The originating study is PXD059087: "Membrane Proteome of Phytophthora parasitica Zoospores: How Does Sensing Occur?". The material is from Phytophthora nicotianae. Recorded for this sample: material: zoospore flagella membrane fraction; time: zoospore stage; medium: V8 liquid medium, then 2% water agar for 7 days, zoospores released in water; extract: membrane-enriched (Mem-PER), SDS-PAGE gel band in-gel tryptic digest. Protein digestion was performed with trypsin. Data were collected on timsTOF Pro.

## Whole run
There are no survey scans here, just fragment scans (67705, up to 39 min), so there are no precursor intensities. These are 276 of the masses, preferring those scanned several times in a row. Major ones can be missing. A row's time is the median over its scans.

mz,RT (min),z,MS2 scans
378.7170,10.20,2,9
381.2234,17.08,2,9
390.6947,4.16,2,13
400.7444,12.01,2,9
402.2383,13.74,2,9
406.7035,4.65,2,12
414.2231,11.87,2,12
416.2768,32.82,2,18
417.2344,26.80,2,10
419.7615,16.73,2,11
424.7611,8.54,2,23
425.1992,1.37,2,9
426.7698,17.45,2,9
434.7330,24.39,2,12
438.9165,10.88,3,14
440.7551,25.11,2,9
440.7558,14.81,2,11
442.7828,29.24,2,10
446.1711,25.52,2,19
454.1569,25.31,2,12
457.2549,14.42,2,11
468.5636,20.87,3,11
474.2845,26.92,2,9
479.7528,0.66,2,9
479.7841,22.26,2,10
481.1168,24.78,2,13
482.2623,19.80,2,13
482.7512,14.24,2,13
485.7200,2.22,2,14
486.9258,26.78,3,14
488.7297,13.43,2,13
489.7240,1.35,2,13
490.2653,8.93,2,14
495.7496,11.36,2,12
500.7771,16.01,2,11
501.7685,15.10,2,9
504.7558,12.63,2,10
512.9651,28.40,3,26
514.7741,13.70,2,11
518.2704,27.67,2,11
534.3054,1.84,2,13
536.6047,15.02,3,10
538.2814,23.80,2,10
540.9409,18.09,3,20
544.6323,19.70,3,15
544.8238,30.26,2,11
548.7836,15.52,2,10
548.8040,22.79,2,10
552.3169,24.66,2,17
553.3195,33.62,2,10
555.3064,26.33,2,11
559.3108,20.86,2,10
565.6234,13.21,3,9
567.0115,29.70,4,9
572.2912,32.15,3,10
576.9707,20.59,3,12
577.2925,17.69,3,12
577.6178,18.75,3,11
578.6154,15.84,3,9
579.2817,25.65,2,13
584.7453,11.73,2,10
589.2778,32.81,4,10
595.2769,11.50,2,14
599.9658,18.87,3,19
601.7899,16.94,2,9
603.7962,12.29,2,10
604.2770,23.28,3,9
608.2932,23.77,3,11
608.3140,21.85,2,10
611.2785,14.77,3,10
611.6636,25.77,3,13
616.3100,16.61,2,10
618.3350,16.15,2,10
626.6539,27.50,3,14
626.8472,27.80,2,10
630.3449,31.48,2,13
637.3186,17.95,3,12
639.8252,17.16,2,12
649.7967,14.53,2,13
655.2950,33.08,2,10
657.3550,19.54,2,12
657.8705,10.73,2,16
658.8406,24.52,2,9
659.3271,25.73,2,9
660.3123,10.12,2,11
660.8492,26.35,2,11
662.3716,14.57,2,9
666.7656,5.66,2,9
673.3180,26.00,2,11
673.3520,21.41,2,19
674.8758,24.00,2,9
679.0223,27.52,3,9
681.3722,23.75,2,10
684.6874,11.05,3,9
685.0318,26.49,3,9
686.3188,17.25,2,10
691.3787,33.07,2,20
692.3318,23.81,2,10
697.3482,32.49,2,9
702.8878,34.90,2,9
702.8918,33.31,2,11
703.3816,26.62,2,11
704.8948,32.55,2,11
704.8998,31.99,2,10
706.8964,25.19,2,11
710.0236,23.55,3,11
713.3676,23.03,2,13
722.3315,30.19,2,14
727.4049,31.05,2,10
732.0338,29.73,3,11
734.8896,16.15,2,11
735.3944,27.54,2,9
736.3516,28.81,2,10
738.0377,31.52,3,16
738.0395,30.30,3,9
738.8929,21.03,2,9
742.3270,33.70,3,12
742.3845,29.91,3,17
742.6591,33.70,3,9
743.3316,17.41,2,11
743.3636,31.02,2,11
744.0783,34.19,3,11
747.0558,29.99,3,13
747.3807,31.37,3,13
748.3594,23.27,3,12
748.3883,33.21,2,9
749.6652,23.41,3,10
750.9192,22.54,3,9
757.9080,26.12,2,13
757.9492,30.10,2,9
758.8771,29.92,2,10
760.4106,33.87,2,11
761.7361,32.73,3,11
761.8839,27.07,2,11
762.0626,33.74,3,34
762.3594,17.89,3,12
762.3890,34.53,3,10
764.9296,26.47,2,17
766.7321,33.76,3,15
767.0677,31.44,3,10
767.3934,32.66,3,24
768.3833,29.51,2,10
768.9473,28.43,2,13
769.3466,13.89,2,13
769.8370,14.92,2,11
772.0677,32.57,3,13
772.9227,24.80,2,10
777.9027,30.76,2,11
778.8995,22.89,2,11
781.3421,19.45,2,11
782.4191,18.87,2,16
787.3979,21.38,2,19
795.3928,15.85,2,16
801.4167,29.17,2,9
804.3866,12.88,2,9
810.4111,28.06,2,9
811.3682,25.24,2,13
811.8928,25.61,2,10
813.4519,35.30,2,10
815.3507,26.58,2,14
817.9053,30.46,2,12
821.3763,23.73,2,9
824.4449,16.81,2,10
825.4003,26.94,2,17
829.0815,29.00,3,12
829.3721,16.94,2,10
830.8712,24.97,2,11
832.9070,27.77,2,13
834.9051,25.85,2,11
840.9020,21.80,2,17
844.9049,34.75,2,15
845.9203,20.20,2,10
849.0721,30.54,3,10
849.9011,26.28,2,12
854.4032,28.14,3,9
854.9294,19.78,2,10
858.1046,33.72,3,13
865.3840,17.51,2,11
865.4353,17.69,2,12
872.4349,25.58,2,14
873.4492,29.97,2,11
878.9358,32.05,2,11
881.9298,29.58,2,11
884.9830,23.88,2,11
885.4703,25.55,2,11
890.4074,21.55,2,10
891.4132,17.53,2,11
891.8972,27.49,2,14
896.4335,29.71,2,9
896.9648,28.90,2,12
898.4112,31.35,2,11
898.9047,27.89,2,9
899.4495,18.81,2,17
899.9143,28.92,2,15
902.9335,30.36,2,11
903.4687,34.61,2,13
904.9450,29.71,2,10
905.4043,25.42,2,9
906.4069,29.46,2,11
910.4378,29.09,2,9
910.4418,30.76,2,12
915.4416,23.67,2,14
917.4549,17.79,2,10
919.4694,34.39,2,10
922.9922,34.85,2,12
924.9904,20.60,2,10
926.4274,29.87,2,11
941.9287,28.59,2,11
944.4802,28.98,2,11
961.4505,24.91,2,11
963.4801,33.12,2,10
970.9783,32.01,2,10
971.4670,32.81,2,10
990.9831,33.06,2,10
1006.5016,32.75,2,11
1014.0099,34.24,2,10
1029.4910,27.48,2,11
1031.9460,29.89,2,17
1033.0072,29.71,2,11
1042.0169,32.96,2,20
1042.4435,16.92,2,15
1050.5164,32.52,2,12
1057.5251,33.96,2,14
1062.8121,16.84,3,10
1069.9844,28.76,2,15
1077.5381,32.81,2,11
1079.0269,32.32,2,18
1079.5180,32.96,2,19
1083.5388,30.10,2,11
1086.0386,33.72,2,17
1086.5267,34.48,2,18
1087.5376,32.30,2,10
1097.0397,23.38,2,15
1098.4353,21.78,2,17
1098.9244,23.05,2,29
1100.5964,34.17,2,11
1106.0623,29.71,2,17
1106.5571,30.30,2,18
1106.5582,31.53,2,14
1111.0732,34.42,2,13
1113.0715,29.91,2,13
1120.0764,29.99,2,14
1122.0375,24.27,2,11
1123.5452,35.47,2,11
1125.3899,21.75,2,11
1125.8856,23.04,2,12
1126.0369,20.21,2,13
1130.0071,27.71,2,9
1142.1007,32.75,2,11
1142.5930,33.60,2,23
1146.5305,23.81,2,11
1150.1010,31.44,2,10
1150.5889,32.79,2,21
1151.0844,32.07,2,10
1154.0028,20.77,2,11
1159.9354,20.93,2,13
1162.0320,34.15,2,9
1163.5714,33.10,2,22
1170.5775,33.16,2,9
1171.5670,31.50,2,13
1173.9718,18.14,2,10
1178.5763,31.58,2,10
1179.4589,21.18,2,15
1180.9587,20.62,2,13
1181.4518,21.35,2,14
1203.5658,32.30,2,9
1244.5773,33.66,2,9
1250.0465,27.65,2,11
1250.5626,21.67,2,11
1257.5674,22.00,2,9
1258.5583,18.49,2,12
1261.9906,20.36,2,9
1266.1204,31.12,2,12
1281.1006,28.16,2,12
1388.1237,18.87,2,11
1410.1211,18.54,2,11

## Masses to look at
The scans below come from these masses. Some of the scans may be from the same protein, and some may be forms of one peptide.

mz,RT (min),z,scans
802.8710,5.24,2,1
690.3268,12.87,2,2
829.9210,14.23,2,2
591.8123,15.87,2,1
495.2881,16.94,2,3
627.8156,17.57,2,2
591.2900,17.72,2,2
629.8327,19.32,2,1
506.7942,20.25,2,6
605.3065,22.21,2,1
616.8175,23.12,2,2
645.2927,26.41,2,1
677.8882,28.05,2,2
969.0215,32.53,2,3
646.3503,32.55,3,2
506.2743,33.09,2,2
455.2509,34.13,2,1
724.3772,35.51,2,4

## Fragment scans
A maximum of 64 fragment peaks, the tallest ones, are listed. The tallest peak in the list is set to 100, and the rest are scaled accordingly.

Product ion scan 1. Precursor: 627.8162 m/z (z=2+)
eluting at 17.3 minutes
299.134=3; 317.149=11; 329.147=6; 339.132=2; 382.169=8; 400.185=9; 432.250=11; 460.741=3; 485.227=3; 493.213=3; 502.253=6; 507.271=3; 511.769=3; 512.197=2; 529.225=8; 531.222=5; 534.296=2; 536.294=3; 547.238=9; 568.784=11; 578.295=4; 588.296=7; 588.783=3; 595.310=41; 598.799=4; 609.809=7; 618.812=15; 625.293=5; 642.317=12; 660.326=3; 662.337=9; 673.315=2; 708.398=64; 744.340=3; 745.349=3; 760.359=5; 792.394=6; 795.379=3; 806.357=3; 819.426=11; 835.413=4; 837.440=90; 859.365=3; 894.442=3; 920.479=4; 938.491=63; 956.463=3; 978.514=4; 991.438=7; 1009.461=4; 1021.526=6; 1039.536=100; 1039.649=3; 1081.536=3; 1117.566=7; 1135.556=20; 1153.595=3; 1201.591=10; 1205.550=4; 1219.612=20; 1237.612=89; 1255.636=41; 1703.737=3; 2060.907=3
Annotated peaks:
y4	432.25
y5	595.31
y6	708.40
y7	837.44
y8	938.49
y9	1039.54
y10	1153.60
b3	317.15
b5	547.24
b6	660.33
b8	894.44
b9	1009.46
y5-NH3	578.30
y7-H2O	819.43
y8-H2O	920.48
y8-H2O(2+)	460.74
y9-H2O	1021.53
y9-NH3(2+)	511.77
y10-H2O	1135.56
y10-NH3(2+)	568.78
b3-H2O	299.13
b4-H2O	400.19
b5-H2O	529.23
b6-H2O	642.32
b7-NH3	806.36
b9-H2O	991.44
precursor-H2O(2+)	618.81
Ranked matches:
  TNTTELYADVK (99%)
From: SMP-30/Gluconolactonase/LRE-like region domain-containing protein (AM587_10015156, A0A0W8BFX4)

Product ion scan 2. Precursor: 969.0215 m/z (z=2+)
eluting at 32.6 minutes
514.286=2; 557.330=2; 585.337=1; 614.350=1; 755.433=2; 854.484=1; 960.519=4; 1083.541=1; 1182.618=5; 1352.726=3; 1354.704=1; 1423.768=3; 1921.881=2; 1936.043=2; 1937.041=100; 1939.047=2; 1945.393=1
Annotated peaks:
y10	1083.54
y11	1182.62
y13	1352.73
y14	1423.77
b5	514.29
b8	755.43
b9	854.48
precursor-NH3(2+)	960.52
precursor	1937.04
Ranked matches:
  ELTGLAGIVEADNHALSVK (60%)
  something else (40%)
From: Succinate dehydrogenase [ubiquinone] cytochrome b small subunit (L914_20170, W2FR10), if the peptide is right

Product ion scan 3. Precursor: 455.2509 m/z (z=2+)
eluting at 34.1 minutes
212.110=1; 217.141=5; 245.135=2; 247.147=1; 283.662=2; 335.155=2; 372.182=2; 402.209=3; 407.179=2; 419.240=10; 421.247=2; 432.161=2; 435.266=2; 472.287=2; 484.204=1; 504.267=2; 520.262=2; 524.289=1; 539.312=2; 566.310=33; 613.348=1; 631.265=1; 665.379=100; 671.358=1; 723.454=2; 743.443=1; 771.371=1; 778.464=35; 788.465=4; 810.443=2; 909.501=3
Annotated peaks:
y3	419.24
y4	566.31
y4(2+)	283.66
y5	665.38
y6	778.46
b2	245.14
y3-NH3	402.21
a2	217.14
precursor	909.50
int. VF	247.15
Ranked matches:
  MLVFPFR (90%)
From: SMP-30/Gluconolactonase/LRE-like region domain-containing protein (AM587_10015156, A0A0W8BFX4)

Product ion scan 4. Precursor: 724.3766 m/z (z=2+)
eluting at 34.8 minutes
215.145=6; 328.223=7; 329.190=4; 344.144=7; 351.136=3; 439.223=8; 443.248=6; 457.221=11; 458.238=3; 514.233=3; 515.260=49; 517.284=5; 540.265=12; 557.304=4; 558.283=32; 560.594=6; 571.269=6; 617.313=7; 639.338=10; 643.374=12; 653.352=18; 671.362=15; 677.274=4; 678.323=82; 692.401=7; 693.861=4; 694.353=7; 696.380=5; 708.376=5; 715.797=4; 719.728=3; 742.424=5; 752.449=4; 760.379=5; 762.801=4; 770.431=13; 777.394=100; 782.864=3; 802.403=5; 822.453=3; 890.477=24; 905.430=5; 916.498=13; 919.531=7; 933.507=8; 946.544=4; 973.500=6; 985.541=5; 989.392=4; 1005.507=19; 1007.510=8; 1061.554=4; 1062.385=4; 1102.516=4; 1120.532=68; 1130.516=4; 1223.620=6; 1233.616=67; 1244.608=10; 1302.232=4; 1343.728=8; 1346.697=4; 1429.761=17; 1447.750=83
Annotated peaks:
y3	329.19
y4	458.24
y5	515.26
y6	678.32
y7	777.39
y8	890.48
y9	1005.51
y10	1120.53
y11	1233.62
y11(2+)	617.31
y12	1346.70
b3	328.22
b4	443.25
b5	558.28
b6	671.36
b7	770.43
b8	933.51
y10-H2O	1102.52
b5-H2O	540.27
b6-H2O	653.35
precursor	1447.75
int. LDD	344.14
Ranked matches:
  TLLDDIVYGEGPR (99%)
From: SMP-30/Gluconolactonase/LRE-like region domain-containing protein (AM587_10015156, A0A0W8BFX4)

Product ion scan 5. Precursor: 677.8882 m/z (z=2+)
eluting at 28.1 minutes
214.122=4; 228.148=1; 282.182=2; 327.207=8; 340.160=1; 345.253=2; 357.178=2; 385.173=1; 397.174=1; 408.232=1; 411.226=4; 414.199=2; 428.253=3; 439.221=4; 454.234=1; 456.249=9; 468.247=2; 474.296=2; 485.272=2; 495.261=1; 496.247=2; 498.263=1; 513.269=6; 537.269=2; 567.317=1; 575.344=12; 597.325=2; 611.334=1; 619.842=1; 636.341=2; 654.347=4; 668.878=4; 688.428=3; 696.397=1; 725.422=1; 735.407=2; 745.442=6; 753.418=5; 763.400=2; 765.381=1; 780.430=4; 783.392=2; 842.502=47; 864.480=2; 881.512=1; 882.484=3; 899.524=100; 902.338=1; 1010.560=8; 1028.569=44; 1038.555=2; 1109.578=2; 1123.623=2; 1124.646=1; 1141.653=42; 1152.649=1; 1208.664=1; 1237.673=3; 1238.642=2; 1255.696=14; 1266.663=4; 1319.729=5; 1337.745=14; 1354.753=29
Annotated peaks:
y3	345.25
y4	474.30
y5	575.34
y6	688.43
y7	745.44
y8	842.50
y9	899.52
y10	1028.57
y11	1141.65
y12	1255.70
b2	214.12
b3	327.21
b4	456.25
b5	513.27
b8	780.43
b11	1109.58
b12	1208.66
y9-H2O	881.51
y10-H2O	1010.56
y12-H2O	1237.67
y12-NH3(2+)	619.84
b4-NH3	439.22
b5-H2O	495.26
b5-NH3	496.25
b8-NH3	763.40
a4	428.25
a5	485.27
precursor-H2O(2+)	668.88
int. NLE	357.18
int. NLEG	414.20
int. PGITEV	597.33
Ranked matches:
  VNLEGPGITEVVK (99%)
From: Succinate dehydrogenase [ubiquinone] cytochrome b small subunit (L914_20170, W2FR10)

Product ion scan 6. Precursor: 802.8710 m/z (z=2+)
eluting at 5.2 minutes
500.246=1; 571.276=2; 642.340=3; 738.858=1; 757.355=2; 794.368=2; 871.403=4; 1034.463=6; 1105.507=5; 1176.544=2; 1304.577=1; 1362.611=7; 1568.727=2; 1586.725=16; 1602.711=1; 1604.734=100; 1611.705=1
Annotated peaks:
y6	642.34
y7	757.36
y8	871.40
y9	1034.46
y10	1105.51
y11	1176.54
y13	1362.61
b6	571.28
precursor-NH3(2+)	794.37
precursor	1604.73
Ranked matches:
  EIGEAAYNDSAAHTR (99%)
From: SEC7 domain-containing protein (L916_03687, W2JLE5)

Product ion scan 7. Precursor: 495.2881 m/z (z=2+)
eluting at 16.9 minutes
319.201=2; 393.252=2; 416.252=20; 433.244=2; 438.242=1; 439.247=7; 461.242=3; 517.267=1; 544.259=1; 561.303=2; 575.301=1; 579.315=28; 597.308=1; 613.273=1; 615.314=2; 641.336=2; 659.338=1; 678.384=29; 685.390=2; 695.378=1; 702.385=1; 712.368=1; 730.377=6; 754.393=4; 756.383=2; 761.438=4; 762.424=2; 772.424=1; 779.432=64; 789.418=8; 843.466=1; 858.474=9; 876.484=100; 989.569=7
Annotated peaks:
y3	319.20
y4	416.25
y5	579.32
y6	678.38
y7	779.43
y8	876.48
b7	772.42
b8	843.47
y5-H2O	561.30
y8-H2O	858.47
b4-H2O	393.25
precursor	989.57
int. PTVY	461.24
int. PTVYPT	659.34
Ranked matches:
  IPTVYPTAK (99%)
From: 26S protease regulatory subunit 4 (AM587_10004826, W2G0W5)

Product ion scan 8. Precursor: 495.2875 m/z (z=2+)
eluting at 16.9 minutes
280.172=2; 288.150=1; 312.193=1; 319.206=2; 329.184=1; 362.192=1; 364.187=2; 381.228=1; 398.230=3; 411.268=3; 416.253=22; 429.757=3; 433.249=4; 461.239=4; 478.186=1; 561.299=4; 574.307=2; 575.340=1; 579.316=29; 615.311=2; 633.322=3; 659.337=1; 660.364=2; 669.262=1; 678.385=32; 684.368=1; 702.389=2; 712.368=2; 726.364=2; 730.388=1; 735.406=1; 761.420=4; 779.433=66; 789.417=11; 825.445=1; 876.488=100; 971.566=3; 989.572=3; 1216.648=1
Same precursor as scan 7 and at about the same time. Shared peaks include that scan's y4, y5, y6, y7 and y8.
Annotated peaks:
y4	416.25
y5	579.32
y6	678.39
y7	779.43
y8	876.49
b3	312.19
y7-H2O	761.42
precursor	989.57
int. TVY	364.19
int. PTVY	461.24
Ranked matches:
  IPTVYPTAK (99%)
From: 26S protease regulatory subunit 4 (AM587_10004826, W2G0W5)

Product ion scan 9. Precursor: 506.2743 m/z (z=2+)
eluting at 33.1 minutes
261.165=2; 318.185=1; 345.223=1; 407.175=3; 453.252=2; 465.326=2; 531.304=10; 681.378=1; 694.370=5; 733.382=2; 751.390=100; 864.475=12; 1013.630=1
Annotated peaks:
y3	345.22
y4	531.30
y5	694.37
y6	751.39
y7	864.48
b3	318.19
int. GYW	407.18
Ranked matches:
  FLGYWLGR (99%)
From: SMP-30/Gluconolactonase/LRE-like region domain-containing protein (AM587_10015156, A0A0W8BFX4)

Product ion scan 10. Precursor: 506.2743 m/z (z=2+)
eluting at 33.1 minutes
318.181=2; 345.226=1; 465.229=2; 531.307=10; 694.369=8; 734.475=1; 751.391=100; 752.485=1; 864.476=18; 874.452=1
The same precursor as scan 9 and at about the same time. The peaks in common include scan 9's b3, y3, y4, y5, y6 and y7.
Annotated peaks:
y3	345.23
y4	531.31
y5	694.37
y6	751.39
y7	864.48
b3	318.18
Ranked matches:
  FLGYWLGR (99%)
From: SMP-30/Gluconolactonase/LRE-like region domain-containing protein (AM587_10015156, A0A0W8BFX4)

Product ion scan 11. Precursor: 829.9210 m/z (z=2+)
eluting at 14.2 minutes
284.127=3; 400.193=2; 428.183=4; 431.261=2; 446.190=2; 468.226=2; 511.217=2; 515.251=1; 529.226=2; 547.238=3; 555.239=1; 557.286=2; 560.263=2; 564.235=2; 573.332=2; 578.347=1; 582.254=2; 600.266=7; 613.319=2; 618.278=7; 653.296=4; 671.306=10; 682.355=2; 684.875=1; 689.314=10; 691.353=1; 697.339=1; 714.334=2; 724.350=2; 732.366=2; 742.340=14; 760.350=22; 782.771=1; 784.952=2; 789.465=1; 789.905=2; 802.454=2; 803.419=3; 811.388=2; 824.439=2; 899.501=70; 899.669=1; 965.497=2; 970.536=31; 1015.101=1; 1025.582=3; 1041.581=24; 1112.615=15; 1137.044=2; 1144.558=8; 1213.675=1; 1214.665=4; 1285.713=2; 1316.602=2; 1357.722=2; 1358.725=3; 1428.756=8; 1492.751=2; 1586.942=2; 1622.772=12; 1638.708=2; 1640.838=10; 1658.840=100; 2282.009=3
Annotated peaks:
y5	431.26
y7	573.33
y10	802.45
y11	899.50
y12	970.54
y13	1041.58
y14	1112.62
y15	1213.68
y17	1357.72
y18	1428.76
b5	446.19
b6	547.24
b7	618.28
b8	689.31
b9	760.35
b3-H2O	284.13
b5-H2O	428.18
b6-H2O	529.23
b7-H2O	600.27
b8-H2O	671.31
b9-H2O	742.34
precursor	1658.84
Ranked matches:
  ETAGSTAAAPASAAAAAAAK (99%)
From: SEC7 domain-containing protein (L916_03687, W2JLE5)

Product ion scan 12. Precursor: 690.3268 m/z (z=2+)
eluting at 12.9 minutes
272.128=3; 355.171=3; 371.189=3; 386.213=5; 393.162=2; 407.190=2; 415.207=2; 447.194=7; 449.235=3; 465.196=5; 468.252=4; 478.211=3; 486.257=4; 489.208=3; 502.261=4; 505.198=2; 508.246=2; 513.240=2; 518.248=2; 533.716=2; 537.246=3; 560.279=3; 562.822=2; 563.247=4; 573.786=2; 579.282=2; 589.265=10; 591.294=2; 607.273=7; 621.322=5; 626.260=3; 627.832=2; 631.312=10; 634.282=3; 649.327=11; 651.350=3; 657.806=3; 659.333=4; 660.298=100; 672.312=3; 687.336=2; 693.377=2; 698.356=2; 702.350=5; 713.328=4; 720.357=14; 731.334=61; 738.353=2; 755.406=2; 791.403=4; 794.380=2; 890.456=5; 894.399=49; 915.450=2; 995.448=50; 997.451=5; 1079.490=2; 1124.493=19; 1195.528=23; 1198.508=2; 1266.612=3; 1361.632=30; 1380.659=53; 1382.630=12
Annotated peaks:
y5	563.25
y6	660.30
y7	731.33
y8	894.40
y9	995.45
y10	1124.49
y11	1195.53
b5	486.26
b6	649.33
b7	720.36
y7-H2O	713.33
y11-H2O(2+)	589.27
b5-H2O	468.25
b6-H2O	631.31
b7-H2O	702.35
int. AAE	272.13
Ranked matches:
  IAAETYAPGSEDR (99%)
From: SEC7 domain-containing protein (L916_03687, W2JLE5)

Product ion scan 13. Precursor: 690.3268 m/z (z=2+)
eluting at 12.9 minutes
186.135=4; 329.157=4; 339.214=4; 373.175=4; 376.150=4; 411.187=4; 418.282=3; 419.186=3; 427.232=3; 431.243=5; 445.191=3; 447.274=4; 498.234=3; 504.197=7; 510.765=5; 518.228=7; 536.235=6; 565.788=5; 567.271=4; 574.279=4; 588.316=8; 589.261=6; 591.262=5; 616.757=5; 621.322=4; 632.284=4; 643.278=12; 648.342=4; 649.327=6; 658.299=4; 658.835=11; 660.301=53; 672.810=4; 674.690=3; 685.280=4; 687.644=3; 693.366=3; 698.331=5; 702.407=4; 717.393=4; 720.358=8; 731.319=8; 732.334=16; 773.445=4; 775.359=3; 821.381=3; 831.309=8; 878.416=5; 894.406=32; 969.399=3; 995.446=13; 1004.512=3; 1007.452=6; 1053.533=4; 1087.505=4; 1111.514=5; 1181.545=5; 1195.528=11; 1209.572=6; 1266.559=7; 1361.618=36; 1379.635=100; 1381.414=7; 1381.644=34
Same precursor as scan 12 and at about the same time. Recurring here: scan 12's b6, b7, y6, y7, y8, y9 and y11.
Annotated peaks:
y3	419.19
y6	660.30
y7	731.32
y8	894.41
y9	995.45
y9(2+)	498.23
y11	1195.53
y12	1266.56
b6	649.33
b7	720.36
y6-NH3	643.28
y11-H2O(2+)	589.26
a6	621.32
int. AAET	373.18
Ranked matches:
  IAAETYAPGSEDR (99%)
From: SEC7 domain-containing protein (L916_03687, W2JLE5)

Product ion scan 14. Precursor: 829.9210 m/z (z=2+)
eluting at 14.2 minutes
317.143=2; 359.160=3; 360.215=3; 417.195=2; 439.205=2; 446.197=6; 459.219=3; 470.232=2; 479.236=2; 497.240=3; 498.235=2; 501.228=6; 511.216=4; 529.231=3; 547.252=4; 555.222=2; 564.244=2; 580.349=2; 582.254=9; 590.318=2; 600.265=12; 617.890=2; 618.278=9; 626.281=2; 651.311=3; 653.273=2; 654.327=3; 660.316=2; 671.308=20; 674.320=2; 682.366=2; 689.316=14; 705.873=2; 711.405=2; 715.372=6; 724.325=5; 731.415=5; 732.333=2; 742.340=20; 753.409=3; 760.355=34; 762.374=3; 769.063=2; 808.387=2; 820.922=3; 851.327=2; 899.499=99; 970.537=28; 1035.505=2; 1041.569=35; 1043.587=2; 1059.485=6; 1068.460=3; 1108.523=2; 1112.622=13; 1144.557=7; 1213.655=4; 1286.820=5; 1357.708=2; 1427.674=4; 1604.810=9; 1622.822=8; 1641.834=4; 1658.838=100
Same precursor as scan 11 and at about the same time. Recurring here: scan 11's b8, b9, y11, y12, y13, y14, y15 and y17.
Annotated peaks:
y9	731.42
y11	899.50
y12	970.54
y13	1041.57
y14	1112.62
y15	1213.66
y17	1357.71
b4	359.16
b5	446.20
b7	618.28
b8	689.32
b9	760.36
y18-H2O(2+)	705.87
b6-H2O	529.23
b7-H2O	600.27
b8-H2O	671.31
b9-H2O	742.34
precursor-H2O(2+)	820.92
precursor	1658.84
Ranked matches:
  ETAGSTAAAPASAAAAAAAK (90%)
From: SEC7 domain-containing protein (L916_03687, W2JLE5)

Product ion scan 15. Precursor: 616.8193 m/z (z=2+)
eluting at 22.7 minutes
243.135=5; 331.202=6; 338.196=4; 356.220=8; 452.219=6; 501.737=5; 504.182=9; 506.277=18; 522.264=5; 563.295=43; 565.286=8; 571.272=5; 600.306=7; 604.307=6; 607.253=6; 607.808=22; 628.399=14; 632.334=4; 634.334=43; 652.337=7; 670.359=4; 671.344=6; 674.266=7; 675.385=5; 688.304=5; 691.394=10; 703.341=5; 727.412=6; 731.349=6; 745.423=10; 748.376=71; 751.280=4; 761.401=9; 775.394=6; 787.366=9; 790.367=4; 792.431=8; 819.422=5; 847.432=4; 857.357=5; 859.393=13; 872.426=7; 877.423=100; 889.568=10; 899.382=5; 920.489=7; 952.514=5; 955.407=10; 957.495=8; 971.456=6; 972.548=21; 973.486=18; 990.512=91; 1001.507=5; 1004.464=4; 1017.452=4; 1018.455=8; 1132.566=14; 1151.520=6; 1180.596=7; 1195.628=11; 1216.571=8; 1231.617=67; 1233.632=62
Annotated peaks:
y4	506.28
y5	563.30
y6	634.33
y7	748.38
y8	877.42
y9	990.51
b2	243.14
b3	356.22
y7-NH3	731.35
y9-NH3	973.49
b6-H2O	652.34
precursor-H2O(2+)	607.81
Ranked matches:
  EILENAGPSFR (98%)
From: SEC7 domain-containing protein (L916_03687, W2JLE5)

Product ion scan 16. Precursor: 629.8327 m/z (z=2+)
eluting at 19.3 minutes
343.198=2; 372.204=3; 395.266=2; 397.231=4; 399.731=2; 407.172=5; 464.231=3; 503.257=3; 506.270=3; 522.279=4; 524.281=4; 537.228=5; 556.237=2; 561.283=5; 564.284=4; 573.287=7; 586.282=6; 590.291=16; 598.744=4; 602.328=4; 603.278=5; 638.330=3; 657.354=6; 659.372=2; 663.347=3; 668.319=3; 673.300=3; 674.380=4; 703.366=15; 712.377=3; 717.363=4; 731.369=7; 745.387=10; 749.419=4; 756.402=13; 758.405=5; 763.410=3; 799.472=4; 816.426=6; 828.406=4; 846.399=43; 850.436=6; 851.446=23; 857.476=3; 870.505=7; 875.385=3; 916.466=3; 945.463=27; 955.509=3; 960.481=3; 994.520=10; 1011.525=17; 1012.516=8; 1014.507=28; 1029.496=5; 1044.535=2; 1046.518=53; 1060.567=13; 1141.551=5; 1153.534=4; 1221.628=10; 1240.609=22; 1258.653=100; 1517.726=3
Annotated peaks:
y4	503.26
y5	602.33
y6	731.37
y7	846.40
y8	945.46
y9	1046.52
b6	657.35
b7	756.40
y8-H2O(2+)	464.23
y9-NH3	1029.50
b4-H2O	395.27
Ranked matches:
  VITVDEVEAQR (90%)
From: SEC7 domain-containing protein (L916_03687, W2JLE5)

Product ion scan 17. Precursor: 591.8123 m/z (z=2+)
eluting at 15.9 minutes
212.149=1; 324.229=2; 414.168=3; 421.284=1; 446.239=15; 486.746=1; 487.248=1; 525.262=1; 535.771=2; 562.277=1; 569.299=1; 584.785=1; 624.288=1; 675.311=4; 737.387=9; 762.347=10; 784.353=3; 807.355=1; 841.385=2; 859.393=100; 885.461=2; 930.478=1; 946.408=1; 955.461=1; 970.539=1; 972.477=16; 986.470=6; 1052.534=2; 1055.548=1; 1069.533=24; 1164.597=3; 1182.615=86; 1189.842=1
Annotated peaks:
y4	446.24
y6	675.31
y7	762.35
y8	859.39
y9	972.48
y9(2+)	486.75
y10	1069.53
b3	324.23
b4	421.28
b7	737.39
y8-H2O	841.39
y9-NH3	955.46
precursor	1182.62
int. PSND	414.17
Ranked matches:
  LPLPSNDPSSR (99%)
From: SEC7 domain-containing protein (L916_03687, W2JLE5)

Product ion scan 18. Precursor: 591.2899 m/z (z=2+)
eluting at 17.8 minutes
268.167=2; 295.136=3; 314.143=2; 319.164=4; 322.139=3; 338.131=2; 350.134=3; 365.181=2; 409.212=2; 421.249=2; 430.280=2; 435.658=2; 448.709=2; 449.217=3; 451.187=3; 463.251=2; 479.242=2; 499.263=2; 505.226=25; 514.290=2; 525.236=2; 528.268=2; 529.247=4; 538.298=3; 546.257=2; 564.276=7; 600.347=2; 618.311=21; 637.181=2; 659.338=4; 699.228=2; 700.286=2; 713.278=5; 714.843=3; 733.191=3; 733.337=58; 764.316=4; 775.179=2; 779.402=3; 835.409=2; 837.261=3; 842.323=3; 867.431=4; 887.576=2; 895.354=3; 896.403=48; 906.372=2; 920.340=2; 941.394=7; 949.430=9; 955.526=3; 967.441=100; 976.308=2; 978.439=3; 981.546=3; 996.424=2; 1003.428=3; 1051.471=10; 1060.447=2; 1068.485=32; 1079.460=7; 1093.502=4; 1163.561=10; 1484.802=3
Annotated peaks:
y3	319.16
y5	505.23
y6	618.31
y7	733.34
y8	896.40
y8(2+)	448.71
y9	967.44
y10	1068.49
b5	564.28
b9	978.44
y9-H2O	949.43
y10-NH3	1051.47
b3-H2O	268.17
b5-H2O	546.26
b6-H2O	659.34
int. AYD	350.13
int. TAYD	451.19
Ranked matches:
  LTAYDIGEDGK (99%)
From: SMP-30/Gluconolactonase/LRE-like region domain-containing protein (AM587_10015156, A0A0W8BFX4)

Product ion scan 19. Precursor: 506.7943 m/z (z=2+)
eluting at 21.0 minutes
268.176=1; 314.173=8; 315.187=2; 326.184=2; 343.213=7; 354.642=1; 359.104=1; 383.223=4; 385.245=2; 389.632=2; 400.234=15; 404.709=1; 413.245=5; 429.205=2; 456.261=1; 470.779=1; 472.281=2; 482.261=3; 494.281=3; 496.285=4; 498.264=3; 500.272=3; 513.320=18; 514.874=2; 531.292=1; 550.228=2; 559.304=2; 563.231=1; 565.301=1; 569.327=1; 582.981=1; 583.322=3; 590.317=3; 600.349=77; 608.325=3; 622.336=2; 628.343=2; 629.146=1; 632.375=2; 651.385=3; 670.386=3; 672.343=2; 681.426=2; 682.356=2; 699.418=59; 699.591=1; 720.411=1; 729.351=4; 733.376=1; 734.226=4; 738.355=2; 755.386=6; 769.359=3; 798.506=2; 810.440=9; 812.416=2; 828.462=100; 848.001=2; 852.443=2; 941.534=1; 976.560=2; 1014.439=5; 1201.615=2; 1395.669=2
Annotated peaks:
y3	343.21
y4	400.23
y5	513.32
y6	600.35
y7	699.42
y8	828.46
y9	941.53
b3	314.17
b4	413.25
b5	500.27
b7	670.39
y3-NH3	326.18
y5-NH3	496.29
y6-NH3	583.32
y8-H2O	810.44
b5-H2O	482.26
a4	385.25
a5	472.28
Ranked matches:
  AIEVSIGPAR (99%)
From: SMP-30/Gluconolactonase/LRE-like region domain-containing protein (AM587_10015156, A0A0W8BFX4)

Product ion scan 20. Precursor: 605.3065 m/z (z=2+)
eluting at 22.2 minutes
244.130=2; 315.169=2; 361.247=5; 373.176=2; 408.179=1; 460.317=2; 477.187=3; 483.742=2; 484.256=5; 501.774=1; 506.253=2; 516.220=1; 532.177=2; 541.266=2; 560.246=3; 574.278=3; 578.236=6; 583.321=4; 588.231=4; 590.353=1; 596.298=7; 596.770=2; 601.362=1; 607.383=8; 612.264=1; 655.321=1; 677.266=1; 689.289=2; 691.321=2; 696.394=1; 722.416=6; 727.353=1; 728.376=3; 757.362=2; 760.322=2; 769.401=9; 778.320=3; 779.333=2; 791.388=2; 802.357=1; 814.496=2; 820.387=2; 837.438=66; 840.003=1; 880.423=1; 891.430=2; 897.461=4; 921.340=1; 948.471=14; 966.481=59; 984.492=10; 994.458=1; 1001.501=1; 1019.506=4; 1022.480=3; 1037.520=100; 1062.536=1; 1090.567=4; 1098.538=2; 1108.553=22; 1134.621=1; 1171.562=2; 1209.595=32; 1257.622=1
Annotated peaks:
y3	361.25
y4	460.32
y5	607.38
y6	722.42
y7	837.44
y8	966.48
y8(2+)	483.74
y9	1037.52
y10	1108.55
b3	244.13
b4	373.18
y5-NH3	590.35
y8-H2O	948.47
y9-H2O	1019.51
precursor-H2O(2+)	596.30
Ranked matches:
  TAAEN[Deamidated]DFVTLK (99%)

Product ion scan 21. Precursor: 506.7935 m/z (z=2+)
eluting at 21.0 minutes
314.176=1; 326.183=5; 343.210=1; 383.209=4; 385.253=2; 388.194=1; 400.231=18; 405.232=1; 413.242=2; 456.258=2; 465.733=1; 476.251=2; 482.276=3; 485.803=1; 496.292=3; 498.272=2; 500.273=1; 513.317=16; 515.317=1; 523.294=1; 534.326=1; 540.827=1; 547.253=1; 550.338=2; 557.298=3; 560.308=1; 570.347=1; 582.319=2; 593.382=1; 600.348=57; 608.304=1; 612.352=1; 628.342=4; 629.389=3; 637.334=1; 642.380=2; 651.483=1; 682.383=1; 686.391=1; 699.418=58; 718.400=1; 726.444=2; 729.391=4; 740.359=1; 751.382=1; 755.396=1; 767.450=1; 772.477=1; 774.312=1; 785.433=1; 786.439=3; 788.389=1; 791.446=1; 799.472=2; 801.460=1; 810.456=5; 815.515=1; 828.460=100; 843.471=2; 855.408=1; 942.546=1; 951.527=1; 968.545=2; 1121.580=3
The same precursor as scan 19 and at about the same time. The peaks in common include scan 19's b4, b5, y3, y4, y5, y6, y7 and y8.
Annotated peaks:
y3	343.21
y4	400.23
y5	513.32
y6	600.35
y7	699.42
y8	828.46
b3	314.18
b4	413.24
b5	500.27
y3-NH3	326.18
y4-NH3	383.21
y5-NH3	496.29
y8-H2O	810.46
Ranked matches:
  AIEVSIGPAR (99%)
From: SMP-30/Gluconolactonase/LRE-like region domain-containing protein (AM587_10015156, A0A0W8BFX4)

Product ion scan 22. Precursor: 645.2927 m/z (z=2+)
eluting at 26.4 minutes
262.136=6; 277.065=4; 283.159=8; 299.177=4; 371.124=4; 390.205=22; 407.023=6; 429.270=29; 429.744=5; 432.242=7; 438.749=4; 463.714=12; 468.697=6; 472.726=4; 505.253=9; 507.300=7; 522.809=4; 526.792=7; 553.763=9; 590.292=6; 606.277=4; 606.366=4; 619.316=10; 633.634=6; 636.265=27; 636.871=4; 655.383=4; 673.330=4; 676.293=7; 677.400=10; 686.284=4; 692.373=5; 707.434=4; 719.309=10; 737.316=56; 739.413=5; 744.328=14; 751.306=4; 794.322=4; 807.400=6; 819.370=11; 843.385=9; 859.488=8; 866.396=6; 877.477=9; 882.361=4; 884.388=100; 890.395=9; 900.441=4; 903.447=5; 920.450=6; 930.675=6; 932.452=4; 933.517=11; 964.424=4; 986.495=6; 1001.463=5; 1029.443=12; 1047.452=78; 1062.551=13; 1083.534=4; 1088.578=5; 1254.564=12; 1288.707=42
Annotated peaks:
y2	262.14
y3	390.21
y5	636.27
y6	737.32
y7	884.39
y8	1047.45
y6-H2O	719.31
y8-H2O	1029.44
b7-H2O	882.36
Ranked matches:
  ELYFTDMQDK (99%)
From: SMP-30/Gluconolactonase/LRE-like region domain-containing protein (AM587_10015156, A0A0W8BFX4)

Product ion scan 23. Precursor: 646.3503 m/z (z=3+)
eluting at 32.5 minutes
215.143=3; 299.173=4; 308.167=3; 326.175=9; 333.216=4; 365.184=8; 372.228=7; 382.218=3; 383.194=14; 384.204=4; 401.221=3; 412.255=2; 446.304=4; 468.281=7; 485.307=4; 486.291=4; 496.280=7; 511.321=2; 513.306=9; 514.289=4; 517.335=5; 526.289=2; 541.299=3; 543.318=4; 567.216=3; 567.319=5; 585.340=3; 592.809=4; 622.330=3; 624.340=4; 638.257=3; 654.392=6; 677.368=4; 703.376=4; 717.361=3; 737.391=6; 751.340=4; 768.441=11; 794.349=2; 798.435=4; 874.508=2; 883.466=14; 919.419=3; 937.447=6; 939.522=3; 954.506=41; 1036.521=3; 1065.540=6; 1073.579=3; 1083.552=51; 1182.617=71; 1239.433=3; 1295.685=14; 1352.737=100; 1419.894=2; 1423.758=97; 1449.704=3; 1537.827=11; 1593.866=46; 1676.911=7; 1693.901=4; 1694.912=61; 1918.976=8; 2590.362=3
Annotated peaks:
y3	333.22
y4	446.30
y5	517.34
y6	654.39
y7	768.44
y8	883.47
y9	954.51
y10	1083.55
y11	1182.62
y12	1295.69
y13	1352.74
y14	1423.76
y16	1593.87
y17	1694.91
b5	514.29
y10-H2O	1065.54
y14-H2O(2+)	703.38
y17-H2O	1676.91
b3-H2O	326.18
b4-H2O	383.19
b5-H2O	496.28
b6-H2O	567.32
b7-H2O	624.34
a2	215.14
a5	486.29
int. GLAG	299.17
Ranked matches:
  ELTGLAGIVEADNHALSVK (99%)
From: Succinate dehydrogenase [ubiquinone] cytochrome b small subunit (L914_20170, W2FR10)

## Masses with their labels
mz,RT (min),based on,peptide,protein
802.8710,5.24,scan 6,EIGEAAYNDSAAHTR,SEC7 domain-containing protein (W2JLE5)
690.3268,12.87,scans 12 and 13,IAAETYAPGSEDR,SEC7 domain-containing protein (W2JLE5)
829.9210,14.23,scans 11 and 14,ETAGSTAAAPASAAAAAAAK,SEC7 domain-containing protein (W2JLE5)
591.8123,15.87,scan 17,LPLPSNDPSSR,SEC7 domain-containing protein (W2JLE5)
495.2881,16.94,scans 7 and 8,IPTVYPTAK,26S protease regulatory subunit 4 (W2G0W5)
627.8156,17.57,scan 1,TNTTELYADVK,SMP-30/Gluconolactonase/LRE-like region domain-containing protein (A0A0W8BFX4)
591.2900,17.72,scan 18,LTAYDIGEDGK,SMP-30/Gluconolactonase/LRE-like region domain-containing protein (A0A0W8BFX4)
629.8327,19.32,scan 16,VITVDEVEAQR,SEC7 domain-containing protein (W2JLE5)
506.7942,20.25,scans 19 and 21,AIEVSIGPAR,SMP-30/Gluconolactonase/LRE-like region domain-containing protein (A0A0W8BFX4)
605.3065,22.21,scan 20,TAAEN[Deamidated]DFVTLK,-
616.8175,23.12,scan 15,EILENAGPSFR,SEC7 domain-containing protein (W2JLE5)
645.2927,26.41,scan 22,ELYFTDMQDK,SMP-30/Gluconolactonase/LRE-like region domain-containing protein (A0A0W8BFX4)
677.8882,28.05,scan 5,VNLEGPGITEVVK,Succinate dehydrogenase [ubiquinone] cytochrome b small subunit (W2FR10)
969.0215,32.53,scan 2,ELTGLAGIVEADNHALSVK (uncertain),"Succinate dehydrogenase [ubiquinone] cytochrome b small subunit (W2FR10), if the peptide is right"
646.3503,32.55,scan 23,ELTGLAGIVEADNHALSVK,Succinate dehydrogenase [ubiquinone] cytochrome b small subunit (W2FR10)
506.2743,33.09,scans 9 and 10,FLGYWLGR,SMP-30/Gluconolactonase/LRE-like region domain-containing protein (A0A0W8BFX4)
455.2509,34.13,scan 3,MLVFPFR,SMP-30/Gluconolactonase/LRE-like region domain-containing protein (A0A0W8BFX4)
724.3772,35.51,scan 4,TLLDDIVYGEGPR,SMP-30/Gluconolactonase/LRE-like region domain-containing protein (A0A0W8BFX4)

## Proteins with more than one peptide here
- Scans 1, 3, 4, 9, 10, 18, 19, 21 and 22: 7 peptides of SMP-30/Gluconolactonase/LRE-like region domain-containing protein (AM587_10015156, A0A0W8BFX4). These scans cover residues 273-287, 301-313, 320-329, 380-390, 469-479 and 588-597 of its 609 residues.
- Scans 5 and 23: 2 peptides of Succinate dehydrogenase [ubiquinone] cytochrome b small subunit (L914_20170, W2FR10). These scans cover residues 41-59 and 137-149 of its 163 residues. Scan 2 may belong here too.
- Scans 6, 11, 12, 13, 14, 15, 16 and 17: 6 peptides of SEC7 domain-containing protein (L916_03687, W2JLE5). These scans cover residues 414-424, 1345-1357, 1441-1460, 1541-1555, 1631-1641 and 1814-1824 of its 2046 residues.